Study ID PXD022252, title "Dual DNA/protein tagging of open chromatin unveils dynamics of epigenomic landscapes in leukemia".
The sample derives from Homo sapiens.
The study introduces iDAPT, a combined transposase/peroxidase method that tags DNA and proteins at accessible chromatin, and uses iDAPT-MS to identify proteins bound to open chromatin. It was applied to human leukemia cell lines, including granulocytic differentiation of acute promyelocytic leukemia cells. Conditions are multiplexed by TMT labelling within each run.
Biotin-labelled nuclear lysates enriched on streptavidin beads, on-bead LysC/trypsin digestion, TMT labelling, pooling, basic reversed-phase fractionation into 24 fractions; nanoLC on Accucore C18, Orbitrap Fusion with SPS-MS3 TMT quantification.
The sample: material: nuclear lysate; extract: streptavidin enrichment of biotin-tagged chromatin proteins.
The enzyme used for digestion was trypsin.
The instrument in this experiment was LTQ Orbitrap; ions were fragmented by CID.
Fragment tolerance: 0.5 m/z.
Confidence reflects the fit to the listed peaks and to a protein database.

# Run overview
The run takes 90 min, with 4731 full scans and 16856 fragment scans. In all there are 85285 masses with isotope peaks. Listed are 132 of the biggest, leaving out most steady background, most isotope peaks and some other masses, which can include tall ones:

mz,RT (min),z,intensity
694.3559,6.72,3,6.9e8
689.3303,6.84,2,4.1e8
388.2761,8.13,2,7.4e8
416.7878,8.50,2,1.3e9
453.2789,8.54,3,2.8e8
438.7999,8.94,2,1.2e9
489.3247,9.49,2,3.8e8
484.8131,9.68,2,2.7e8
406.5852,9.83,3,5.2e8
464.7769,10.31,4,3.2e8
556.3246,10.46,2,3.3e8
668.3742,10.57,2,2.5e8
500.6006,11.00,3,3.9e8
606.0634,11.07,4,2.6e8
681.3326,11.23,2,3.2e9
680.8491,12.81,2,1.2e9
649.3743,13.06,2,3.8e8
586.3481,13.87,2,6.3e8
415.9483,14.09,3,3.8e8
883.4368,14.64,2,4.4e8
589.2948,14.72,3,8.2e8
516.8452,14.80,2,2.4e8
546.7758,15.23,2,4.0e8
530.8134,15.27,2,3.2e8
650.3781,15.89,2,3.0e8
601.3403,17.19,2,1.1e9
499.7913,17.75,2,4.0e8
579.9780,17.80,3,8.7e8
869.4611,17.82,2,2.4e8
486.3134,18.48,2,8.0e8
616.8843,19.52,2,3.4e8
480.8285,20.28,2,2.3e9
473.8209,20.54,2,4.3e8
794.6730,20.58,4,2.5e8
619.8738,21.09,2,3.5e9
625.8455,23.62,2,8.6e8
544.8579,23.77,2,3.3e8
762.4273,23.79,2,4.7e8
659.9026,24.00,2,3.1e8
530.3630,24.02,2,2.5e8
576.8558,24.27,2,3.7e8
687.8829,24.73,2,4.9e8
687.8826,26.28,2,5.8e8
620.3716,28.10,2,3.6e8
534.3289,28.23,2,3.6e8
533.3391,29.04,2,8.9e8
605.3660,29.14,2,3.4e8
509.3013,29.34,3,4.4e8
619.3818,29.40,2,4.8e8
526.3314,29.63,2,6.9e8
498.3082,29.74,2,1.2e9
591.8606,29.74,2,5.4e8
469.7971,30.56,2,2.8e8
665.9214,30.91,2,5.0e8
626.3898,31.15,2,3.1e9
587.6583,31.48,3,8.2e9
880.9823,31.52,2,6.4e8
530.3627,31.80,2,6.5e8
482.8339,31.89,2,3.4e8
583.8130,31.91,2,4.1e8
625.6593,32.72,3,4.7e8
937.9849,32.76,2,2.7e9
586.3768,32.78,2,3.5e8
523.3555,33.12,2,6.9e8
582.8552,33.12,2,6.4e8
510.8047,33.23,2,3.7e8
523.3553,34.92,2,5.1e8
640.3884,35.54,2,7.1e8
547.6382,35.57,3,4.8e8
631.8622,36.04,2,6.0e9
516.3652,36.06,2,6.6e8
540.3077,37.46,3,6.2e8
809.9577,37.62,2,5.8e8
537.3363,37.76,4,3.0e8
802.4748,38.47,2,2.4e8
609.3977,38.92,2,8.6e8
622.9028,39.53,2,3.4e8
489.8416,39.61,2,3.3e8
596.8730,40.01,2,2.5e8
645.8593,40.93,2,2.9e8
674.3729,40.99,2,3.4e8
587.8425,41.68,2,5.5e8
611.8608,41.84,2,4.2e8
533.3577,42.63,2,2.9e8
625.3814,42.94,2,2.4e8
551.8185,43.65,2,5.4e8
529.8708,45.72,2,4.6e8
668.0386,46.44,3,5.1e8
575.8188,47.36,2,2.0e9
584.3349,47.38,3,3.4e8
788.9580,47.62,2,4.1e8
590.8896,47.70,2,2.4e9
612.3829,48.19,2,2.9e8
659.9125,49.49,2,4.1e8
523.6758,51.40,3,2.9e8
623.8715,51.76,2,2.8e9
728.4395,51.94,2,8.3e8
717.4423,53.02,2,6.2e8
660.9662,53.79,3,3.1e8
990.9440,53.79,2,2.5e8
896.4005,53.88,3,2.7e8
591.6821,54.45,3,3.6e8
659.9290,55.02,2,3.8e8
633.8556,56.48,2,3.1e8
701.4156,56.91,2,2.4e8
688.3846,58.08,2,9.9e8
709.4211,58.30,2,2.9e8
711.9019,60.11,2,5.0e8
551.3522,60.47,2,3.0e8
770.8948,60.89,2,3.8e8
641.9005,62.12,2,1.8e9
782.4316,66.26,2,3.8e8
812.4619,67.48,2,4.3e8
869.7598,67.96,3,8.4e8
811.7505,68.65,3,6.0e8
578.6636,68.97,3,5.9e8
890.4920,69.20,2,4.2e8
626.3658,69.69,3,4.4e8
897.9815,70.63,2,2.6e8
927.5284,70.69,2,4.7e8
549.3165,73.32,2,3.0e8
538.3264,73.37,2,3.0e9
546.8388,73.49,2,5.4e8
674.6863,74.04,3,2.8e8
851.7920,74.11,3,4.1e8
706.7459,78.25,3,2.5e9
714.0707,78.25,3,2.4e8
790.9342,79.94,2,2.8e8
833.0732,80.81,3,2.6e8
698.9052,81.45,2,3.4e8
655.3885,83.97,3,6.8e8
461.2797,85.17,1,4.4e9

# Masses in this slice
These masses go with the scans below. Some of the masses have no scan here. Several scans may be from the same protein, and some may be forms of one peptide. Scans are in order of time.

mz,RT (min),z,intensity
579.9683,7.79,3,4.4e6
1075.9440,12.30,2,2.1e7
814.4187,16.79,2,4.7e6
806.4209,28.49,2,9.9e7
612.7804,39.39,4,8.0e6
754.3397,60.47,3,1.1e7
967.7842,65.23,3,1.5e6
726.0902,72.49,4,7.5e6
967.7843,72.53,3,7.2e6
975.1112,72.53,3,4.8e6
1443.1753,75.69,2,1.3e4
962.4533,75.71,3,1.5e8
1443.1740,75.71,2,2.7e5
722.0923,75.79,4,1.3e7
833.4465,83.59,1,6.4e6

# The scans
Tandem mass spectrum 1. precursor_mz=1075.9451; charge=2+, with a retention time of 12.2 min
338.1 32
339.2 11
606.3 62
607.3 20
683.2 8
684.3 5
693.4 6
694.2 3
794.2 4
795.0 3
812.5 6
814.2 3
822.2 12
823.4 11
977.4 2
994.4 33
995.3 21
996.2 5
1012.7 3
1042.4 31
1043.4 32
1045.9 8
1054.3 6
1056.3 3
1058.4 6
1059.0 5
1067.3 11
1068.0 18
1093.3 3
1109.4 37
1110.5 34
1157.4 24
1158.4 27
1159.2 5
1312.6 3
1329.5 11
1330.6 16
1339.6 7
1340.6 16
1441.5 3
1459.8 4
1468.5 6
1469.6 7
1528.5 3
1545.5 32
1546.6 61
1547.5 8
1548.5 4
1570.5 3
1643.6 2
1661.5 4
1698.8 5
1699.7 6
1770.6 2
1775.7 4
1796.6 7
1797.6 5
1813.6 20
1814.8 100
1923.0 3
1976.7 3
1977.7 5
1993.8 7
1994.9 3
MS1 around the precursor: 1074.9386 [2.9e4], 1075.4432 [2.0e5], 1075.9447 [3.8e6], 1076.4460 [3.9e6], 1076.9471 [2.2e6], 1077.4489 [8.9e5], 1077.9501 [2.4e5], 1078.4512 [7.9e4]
Labelled peaks: y2 = 338.1, y5 = 683.2, y8 = 1042.4, y9 = 1157.4, y11 = 1329.5, y13 = 1545.5, b3 = 606.3, b4 = 693.4, b7 = 994.4, b8 = 1109.4, b10 = 1339.6, b11 = 1468.5, b13 = 1698.8, b14 = 1813.6, b15 = 1976.7, y6-18 = 794.2, y12-17 = 1441.5, y13-17 = 1528.5, y14-17 = 1643.6, b7-17 = 977.4, b14-17 = 1796.6, b3+i = 607.3, y5+i = 684.3, b4+i = 694.2, b7+i = 995.3, b13+i = 1699.7, b14-17+i = 1797.6
Sequence: [TMT6plex]-FNDSEGDDTEETEDYR, almost certain

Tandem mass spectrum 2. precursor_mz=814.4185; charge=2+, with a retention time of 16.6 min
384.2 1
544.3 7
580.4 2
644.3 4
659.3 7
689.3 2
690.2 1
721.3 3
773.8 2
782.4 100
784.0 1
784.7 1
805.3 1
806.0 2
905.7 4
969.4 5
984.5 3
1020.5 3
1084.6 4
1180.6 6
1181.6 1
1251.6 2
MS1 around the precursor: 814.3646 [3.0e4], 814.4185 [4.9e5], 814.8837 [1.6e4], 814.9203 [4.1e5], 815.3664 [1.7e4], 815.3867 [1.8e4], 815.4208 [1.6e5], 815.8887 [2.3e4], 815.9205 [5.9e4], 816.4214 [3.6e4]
Labelled peaks: y5 = 544.3, y6 = 659.3, y9 = 984.5, y11 = 1180.6, y12 = 1251.6, b4 = 644.3, b7 = 969.4, b8 = 1084.6, b11^2 = 721.3, y11+i = 1181.6
Sequence: [TMT6plex]-M[Oxidation]APVPLDDSNRPA, almost certain

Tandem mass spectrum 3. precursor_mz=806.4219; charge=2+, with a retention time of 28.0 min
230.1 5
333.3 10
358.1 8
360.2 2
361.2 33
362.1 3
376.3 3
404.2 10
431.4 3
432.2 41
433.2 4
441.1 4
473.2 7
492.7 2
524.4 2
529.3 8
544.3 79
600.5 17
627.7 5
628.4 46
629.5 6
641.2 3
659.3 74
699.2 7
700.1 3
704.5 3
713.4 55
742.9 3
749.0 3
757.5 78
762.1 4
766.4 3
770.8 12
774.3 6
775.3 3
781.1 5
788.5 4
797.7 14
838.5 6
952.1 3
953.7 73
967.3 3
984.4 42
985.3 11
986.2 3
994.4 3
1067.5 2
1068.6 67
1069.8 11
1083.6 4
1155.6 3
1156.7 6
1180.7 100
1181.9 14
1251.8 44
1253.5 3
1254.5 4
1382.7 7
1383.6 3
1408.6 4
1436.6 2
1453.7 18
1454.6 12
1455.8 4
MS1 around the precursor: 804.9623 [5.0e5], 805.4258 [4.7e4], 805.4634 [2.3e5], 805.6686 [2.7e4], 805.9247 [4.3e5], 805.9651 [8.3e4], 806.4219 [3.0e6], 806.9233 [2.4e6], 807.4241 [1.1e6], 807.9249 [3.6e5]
Compared with scan 2, the neutral mass is about 15.99 Da lighter. The peaks in common include scan 2's y5, y6, y9, y11 and y12. Shifted by that mass, divided by the ion's charge: scan 2's b4 to 628.4, b7 to 953.7, b8 to 1068.6, b11^2 to 713.4.
Labelled peaks: y5 = 544.3, y6 = 659.3, y7 = 774.3, y9 = 984.4, y9^2 = 492.7, y10 = 1083.6, y11 = 1180.7, y12 = 1251.8, b1 = 361.2, b2 = 432.2, b3 = 529.3, b4 = 628.4, b6 = 838.5, b7 = 953.7, b8 = 1068.6, b9 = 1155.6, b11^2 = 713.4, y6-18 = 641.2, b11-17 = 1408.6, a1 = 333.3, a2 = 404.2, a4 = 600.5, precursor-18^2 = 797.7, b1+i = 362.1, b2+i = 433.2, b4+i = 629.5, y7+i = 775.3, y9+i = 985.3
Sequence: [TMT6plex]-MAPVPLDDSNRPA, almost certain

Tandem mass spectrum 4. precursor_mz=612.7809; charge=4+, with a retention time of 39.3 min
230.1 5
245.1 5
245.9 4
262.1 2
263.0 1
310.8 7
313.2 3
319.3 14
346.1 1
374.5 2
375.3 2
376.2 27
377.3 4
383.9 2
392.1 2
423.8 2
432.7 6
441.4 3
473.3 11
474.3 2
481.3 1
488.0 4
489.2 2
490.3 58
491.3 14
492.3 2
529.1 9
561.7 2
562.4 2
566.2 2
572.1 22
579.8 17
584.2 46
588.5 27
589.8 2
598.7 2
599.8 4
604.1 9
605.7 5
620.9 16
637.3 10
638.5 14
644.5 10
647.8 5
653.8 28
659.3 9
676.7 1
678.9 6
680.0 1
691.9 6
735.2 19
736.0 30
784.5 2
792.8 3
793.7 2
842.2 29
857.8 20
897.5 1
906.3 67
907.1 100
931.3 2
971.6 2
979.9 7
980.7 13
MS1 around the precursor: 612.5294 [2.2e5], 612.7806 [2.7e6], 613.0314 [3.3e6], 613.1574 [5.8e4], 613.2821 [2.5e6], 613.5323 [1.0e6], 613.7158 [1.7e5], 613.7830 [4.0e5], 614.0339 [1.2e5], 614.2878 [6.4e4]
Labelled peaks: y1 = 376.2, y2 = 490.3, y3 = 637.3, y3^2 = 319.3, y4^2 = 383.9, y5^2 = 441.4, b8^2 = 579.8, b9^2 = 644.5, b12^2 = 842.2, b13^2 = 906.3, b14^2 = 979.9, y2-17 = 473.3, b10-98^2 = 678.9, b11-98^2 = 735.2, b12-98^2 = 792.8, b13-98^2 = 857.8, precursor-98^4 = 588.5, y1+i = 377.3, y2-17+i = 474.3, y2+i = 491.3
Sequence: [TMT6plex]-DTFEHDPSES[Phospho]IDEFNK[TMT6plex], more likely than not; else [TMT6plex]-DTFEHDPS[Phospho]ESIDEFNK[TMT6plex], less likely
These differ only in where the modification sits.

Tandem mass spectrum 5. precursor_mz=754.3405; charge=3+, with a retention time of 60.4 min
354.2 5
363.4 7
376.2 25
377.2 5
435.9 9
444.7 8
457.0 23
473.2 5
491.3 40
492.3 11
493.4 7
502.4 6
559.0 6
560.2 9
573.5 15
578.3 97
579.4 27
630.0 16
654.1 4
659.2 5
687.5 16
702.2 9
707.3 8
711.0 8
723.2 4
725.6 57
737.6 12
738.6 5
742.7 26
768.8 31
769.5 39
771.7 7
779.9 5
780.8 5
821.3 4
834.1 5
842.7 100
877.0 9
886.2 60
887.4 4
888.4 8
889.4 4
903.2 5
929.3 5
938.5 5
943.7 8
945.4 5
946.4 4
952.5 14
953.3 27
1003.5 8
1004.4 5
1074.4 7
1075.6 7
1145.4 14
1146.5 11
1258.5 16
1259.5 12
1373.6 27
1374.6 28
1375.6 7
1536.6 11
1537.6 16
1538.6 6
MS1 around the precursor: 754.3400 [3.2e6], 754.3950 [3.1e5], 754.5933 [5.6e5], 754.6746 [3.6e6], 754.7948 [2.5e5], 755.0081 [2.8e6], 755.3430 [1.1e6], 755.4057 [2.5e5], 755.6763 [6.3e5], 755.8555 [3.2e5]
Labelled peaks: y1 = 376.2, y2 = 491.3, y3 = 578.3, y4 = 725.6, y4^2 = 363.4, y5 = 888.4, y5^2 = 444.7, y6 = 1003.5, y6^2 = 502.4, y7^2 = 559.0, y11^2 = 780.8, b6 = 702.2, b8 = 945.4, b9 = 1074.4, b10 = 1145.4, b10^2 = 573.5, b11 = 1258.5, b11^2 = 630.0, b12 = 1373.6, b12^2 = 687.5, b13 = 1536.6, b13^2 = 768.8, b14^2 = 842.7, b15^2 = 886.2, b16^2 = 943.7, y4-18 = 707.3, b15-18^2 = 877.0, y1+i = 377.2, y2+i = 492.3, y3+i = 579.4, y5+i = 889.4, y6+i = 1004.4, b10+i = 1146.5, b11+i = 1259.5, b12+i = 1374.6
Sequence: AEGEWEDQEALDYFSDK[TMT6plex], almost certain

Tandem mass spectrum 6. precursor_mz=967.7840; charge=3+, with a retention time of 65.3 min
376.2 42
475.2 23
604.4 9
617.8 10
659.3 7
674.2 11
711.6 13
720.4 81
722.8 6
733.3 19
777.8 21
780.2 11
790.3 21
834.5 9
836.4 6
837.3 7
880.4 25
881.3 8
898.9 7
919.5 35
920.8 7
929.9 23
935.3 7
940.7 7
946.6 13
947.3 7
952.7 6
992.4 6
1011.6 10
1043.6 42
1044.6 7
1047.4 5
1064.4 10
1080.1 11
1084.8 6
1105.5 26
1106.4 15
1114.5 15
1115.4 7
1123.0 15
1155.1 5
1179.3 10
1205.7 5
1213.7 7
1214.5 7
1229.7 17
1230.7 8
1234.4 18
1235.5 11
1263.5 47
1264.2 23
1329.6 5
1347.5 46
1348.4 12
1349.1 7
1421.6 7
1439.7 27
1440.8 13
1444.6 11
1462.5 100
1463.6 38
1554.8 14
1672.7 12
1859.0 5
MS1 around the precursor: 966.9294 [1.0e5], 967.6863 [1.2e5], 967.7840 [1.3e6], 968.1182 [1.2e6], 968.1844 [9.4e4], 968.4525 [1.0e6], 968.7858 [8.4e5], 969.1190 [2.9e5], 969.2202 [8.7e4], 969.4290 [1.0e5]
Labelled peaks: y1 = 376.2, y2 = 475.2, y3 = 604.4, y4 = 733.3, y5 = 880.4, y6 = 1043.6, y7 = 1114.5, y8 = 1229.7, y10 = 1439.7, y10^2 = 720.4, y11 = 1554.8, y11^2 = 777.8, y12^2 = 834.5, y13^2 = 898.9, y15^2 = 992.4, b4 = 659.3, b5 = 790.3, b6 = 919.5, b8 = 1105.5, b9 = 1234.4, b9^2 = 617.8, b10 = 1347.5, b10^2 = 674.2, b11 = 1462.5, b12^2 = 780.2, b13 = 1672.7, b15^2 = 929.9, b16^2 = 1011.6, b17^2 = 1084.8, b19^2 = 1214.5, b20^2 = 1263.5, y10-18 = 1421.6, y10-18^2 = 711.6, y16-18^2 = 1047.4, b10-18 = 1329.6, b11-18 = 1444.6, b11-18^2 = 722.8, b15-18^2 = 920.8, y5+i = 881.3, y6+i = 1044.6, b8+i = 1106.4, y7+i = 1115.4, y8+i = 1230.7, b9+i = 1235.5, b10+i = 1348.4, y10+i = 1440.8, b11+i = 1463.6
Sequence: [TMT6plex]-EGNEMEGEELDPLDAYM[Oxidation]EEVK[TMT6plex], almost certain

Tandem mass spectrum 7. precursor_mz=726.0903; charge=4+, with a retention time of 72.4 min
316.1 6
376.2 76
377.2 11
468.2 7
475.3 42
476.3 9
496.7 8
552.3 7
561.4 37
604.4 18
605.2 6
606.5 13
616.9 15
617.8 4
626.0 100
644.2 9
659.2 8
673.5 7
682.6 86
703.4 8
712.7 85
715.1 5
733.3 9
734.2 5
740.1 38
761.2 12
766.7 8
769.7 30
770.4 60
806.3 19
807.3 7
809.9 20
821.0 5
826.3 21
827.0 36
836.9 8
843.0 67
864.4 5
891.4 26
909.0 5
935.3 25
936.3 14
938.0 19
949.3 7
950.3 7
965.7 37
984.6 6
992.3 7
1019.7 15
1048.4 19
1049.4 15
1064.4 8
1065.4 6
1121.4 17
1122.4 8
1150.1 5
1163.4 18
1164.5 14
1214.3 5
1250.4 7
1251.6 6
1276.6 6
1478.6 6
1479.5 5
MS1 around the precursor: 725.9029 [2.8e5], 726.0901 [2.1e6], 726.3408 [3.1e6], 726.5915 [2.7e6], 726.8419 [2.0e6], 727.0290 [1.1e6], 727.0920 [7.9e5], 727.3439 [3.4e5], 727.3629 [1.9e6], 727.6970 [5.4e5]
Same neutral mass as scan 6, at another charge, but 7 min later. A modification may sit on another residue here, which would move the fragments between the two sites. The peaks in common include scan 6's b4, b19^2, y1, y2, y3 and y4.
Labelled peaks: y1 = 376.2, y2 = 475.3, y3 = 604.4, y4 = 733.3, y5 = 864.4, y10^2 = 712.7, y11^2 = 769.7, y12^2 = 826.3, y13^2 = 891.4, y16^2 = 1048.4, b4 = 659.2, b5 = 806.3, b6 = 935.3, b6^2 = 468.2, b7 = 992.3, b7^2 = 496.7, b8 = 1121.4, b8^2 = 561.4, b9 = 1250.4, b10^2 = 682.6, b11 = 1478.6, b11^2 = 740.1, b15^2 = 938.0, b16^2 = 1019.7, b19^2 = 1214.3, y10-18^2 = 703.4, b10-18^2 = 673.5, y1+i = 377.2, y2+i = 476.3, y3+i = 605.2, y4+i = 734.2, b5+i = 807.3, b6+i = 936.3, b8+i = 1122.4, b9+i = 1251.6, b11+i = 1479.5
Sequence: [TMT6plex]-EGNEM[Oxidation]EGEELDPLDAYMEEVK[TMT6plex], almost certain

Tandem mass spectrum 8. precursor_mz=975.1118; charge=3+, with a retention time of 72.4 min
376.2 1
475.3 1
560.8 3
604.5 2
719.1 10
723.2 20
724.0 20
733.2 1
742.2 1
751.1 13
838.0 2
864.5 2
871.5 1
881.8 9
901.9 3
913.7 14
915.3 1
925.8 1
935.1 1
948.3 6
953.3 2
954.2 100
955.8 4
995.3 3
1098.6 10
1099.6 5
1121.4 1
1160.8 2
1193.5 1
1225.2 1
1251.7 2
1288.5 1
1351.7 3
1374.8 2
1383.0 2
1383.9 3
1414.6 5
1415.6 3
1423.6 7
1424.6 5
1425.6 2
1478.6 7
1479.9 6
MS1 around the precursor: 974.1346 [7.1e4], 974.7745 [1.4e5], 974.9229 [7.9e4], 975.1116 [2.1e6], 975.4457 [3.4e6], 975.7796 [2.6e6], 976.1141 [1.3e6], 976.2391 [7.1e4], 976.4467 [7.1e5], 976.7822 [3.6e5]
Labelled peaks: y3 = 604.5, y5 = 864.5, y7 = 1098.6, y10 = 1423.6, y13^2 = 901.9, y15^2 = 995.3, b11^2 = 751.1, b14^2 = 913.7, b18^2 = 1160.8, y7+i = 1099.6, y10+i = 1424.6
Sequence: [TMT6plex]-EGNEM[Oxidation]EGEELDPLDAYMEEVK[TMT6plex] with a sodium ion in place of a proton (+21.982 Da) (unlocalised), about even

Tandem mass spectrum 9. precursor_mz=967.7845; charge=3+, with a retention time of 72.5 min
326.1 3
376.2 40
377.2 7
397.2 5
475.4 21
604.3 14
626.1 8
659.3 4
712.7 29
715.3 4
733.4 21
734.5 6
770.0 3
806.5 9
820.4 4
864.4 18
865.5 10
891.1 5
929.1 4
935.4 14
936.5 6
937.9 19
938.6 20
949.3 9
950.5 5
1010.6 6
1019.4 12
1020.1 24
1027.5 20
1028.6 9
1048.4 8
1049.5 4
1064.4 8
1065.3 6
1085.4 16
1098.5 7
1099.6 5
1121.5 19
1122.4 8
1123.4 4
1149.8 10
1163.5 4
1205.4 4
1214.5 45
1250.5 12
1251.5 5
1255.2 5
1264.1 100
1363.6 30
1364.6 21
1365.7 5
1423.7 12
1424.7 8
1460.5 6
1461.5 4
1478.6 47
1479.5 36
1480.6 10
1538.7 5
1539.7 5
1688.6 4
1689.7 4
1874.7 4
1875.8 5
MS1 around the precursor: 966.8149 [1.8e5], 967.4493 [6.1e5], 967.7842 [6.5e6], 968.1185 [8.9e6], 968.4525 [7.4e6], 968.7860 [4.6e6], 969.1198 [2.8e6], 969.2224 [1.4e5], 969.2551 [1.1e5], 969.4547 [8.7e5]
Same neutral mass as scan 7, at another charge and at about the same time. Recurring here: that scan's y2, y3, y4, y5, y10^2, y11^2, y13^2 and y16^2.
Labelled peaks: y1 = 376.2, y2 = 475.4, y3 = 604.3, y4 = 733.4, y5 = 864.4, y6 = 1027.5, y7 = 1098.5, y10 = 1423.7, y10^2 = 712.7, y11 = 1538.7, y11^2 = 770.0, y13^2 = 891.1, y16^2 = 1048.4, b4 = 659.3, b5 = 806.5, b6 = 935.4, b8 = 1121.5, b9 = 1250.5, b10 = 1363.6, b11 = 1478.6, b13 = 1688.6, b15 = 1874.7, b15^2 = 937.9, b16^2 = 1019.4, b17^2 = 1085.4, b18^2 = 1149.8, b19^2 = 1214.5, y4-18 = 715.3, b11-18 = 1460.5, b15-18^2 = 929.1, y1+i = 377.2, y4+i = 734.5, y5+i = 865.5, b6+i = 936.5, y6+i = 1028.6, y7+i = 1099.6, b8+i = 1122.4, b9+i = 1251.5, b10+i = 1364.6, y10+i = 1424.7, b11-18+i = 1461.5, b11+i = 1479.5, y11+i = 1539.7, b13+i = 1689.7, b15+i = 1875.8
Sequence: [TMT6plex]-EGNEM[Oxidation]EGEELDPLDAYMEEVK[TMT6plex], almost certain

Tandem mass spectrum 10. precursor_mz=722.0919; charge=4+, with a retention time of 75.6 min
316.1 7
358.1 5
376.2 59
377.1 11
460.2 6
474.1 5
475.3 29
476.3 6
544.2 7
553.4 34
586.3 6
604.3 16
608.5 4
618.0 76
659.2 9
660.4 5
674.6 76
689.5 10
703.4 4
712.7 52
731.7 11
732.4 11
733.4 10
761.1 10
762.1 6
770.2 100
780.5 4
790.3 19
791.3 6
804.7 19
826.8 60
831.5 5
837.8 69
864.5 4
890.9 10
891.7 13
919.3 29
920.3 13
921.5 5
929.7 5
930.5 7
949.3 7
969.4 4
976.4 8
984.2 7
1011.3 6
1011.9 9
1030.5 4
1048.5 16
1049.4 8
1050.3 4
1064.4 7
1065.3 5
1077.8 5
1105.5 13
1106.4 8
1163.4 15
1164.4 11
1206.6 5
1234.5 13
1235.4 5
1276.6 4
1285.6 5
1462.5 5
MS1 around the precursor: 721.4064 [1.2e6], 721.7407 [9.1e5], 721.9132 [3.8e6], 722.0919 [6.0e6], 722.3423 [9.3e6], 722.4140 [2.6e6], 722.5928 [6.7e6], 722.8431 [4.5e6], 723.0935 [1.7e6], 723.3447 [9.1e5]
Against scan 6, this peptide measures about 15.99 Da lighter. Shared peaks include scan 6's b10^2, b11, b12^2, b16^2, y1, y2, y3 and y4. Moved by the same mass, divided by the ion's charge: scan 6's y5 to 864.5, y10^2 to 712.7, y11^2 to 770.2, y12^2 to 826.8, y13^2 to 890.9.
Labelled peaks: y1 = 376.2, y2 = 475.3, y3 = 604.3, y4 = 733.4, y5 = 864.5, y10^2 = 712.7, y11^2 = 770.2, y12^2 = 826.8, y13^2 = 890.9, y15^2 = 984.2, y16^2 = 1048.5, b4 = 659.2, b5 = 790.3, b6 = 919.3, b7 = 976.4, b8 = 1105.5, b8^2 = 553.4, b9 = 1234.5, b9^2 = 618.0, b10^2 = 674.6, b11 = 1462.5, b11^2 = 731.7, b12^2 = 780.5, b16^2 = 1011.9, y3-18 = 586.3, y10-18^2 = 703.4, y1+i = 377.1, y2+i = 476.3, b5+i = 791.3, b6+i = 920.3, b8+i = 1106.4
Sequence: [TMT6plex]-EGNEMEGEELDPLDAYMEEVK[TMT6plex], almost certain

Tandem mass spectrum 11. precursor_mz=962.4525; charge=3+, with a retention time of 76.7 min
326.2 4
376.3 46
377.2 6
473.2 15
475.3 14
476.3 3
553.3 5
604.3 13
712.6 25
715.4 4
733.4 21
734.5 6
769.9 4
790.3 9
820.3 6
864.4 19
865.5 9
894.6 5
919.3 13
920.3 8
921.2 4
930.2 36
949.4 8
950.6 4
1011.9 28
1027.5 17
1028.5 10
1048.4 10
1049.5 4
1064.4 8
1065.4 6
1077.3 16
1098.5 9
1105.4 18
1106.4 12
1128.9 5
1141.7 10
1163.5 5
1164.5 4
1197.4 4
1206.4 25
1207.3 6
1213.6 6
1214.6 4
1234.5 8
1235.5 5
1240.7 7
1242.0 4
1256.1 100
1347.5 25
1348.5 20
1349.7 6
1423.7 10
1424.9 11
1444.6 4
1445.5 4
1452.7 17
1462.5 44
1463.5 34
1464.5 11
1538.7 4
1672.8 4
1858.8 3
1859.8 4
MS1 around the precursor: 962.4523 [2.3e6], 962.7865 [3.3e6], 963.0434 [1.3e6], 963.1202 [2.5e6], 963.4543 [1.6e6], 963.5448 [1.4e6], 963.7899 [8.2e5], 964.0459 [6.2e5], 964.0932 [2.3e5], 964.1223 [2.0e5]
Same neutral mass as scan 10, in a different charge state. The peaks in common include scan 10's y1, y2, y3, y4, y5, y10^2, y11^2 and y16^2.
Labelled peaks: y1 = 376.3, y2 = 475.3, y3 = 604.3, y4 = 733.4, y5 = 864.4, y6 = 1027.5, y7 = 1098.5, y8 = 1213.6, y10 = 1423.7, y10^2 = 712.6, y11 = 1538.7, y11^2 = 769.9, y16^2 = 1048.4, b5 = 790.3, b6 = 919.3, b8 = 1105.4, b9 = 1234.5, b10 = 1347.5, b11 = 1462.5, b13 = 1672.8, b14^2 = 894.6, b15 = 1858.8, b15^2 = 930.2, b16^2 = 1011.9, b18^2 = 1141.7, y4-18 = 715.4, b11-18 = 1444.6, b19^2 or a9 = 1206.4, y1+i = 377.2, y2+i = 476.3, y4+i = 734.5, y5+i = 865.5, b6+i = 920.3, y6+i = 1028.5, b8+i = 1106.4, y8+i = 1214.6, b10+i = 1348.5, b11+i = 1463.5, b15+i = 1859.8
Sequence: [TMT6plex]-EGNEMEGEELDPLDAYMEEVK[TMT6plex], almost certain

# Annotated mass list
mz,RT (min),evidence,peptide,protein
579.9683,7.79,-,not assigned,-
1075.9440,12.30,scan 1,[TMT6plex]-FNDSEGDDTEETEDYR,BCLAF1
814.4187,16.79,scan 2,[TMT6plex]-M[Oxidation]APVPLDDSNRPA,BCLAF1
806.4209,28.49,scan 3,[TMT6plex]-MAPVPLDDSNRPA,BCLAF1
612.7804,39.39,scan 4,[TMT6plex]-DTFEHDPSES[Phospho]IDEFNK[TMT6plex] (site uncertain),BCLAF1
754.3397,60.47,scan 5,AEGEWEDQEALDYFSDK[TMT6plex],BCLAF1
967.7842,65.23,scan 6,[TMT6plex]-EGNEMEGEELDPLDAYM[Oxidation]EEVK[TMT6plex],DDX46
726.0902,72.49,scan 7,[TMT6plex]-EGNEM[Oxidation]EGEELDPLDAYMEEVK[TMT6plex],DDX46
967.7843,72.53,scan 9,[TMT6plex]-EGNEM[Oxidation]EGEELDPLDAYMEEVK[TMT6plex],DDX46
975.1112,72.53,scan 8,[TMT6plex]-EGNEM[Oxidation]EGEELDPLDAYMEEVK[TMT6plex] with a sodium ion in place of a proton (+21.982 Da) (unlocalised) (only a guess),"DDX46, if the peptide is right"
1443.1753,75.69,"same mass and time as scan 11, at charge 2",[TMT6plex]-EGNEMEGEELDPLDAYMEEVK[TMT6plex],DDX46
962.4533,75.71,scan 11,[TMT6plex]-EGNEMEGEELDPLDAYMEEVK[TMT6plex],DDX46
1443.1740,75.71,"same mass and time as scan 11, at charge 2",[TMT6plex]-EGNEMEGEELDPLDAYMEEVK[TMT6plex],DDX46
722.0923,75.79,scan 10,[TMT6plex]-EGNEMEGEELDPLDAYMEEVK[TMT6plex],DDX46
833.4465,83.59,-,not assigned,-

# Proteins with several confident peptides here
- Scans 1, 2, 3, 4 and 5: 4 peptides of Bcl-2-associated transcription factor 1 (BCLAF1, Q9NYF8). These scans cover residues 189-204, 371-387, 394-409 and 551-563 of its 920 residues.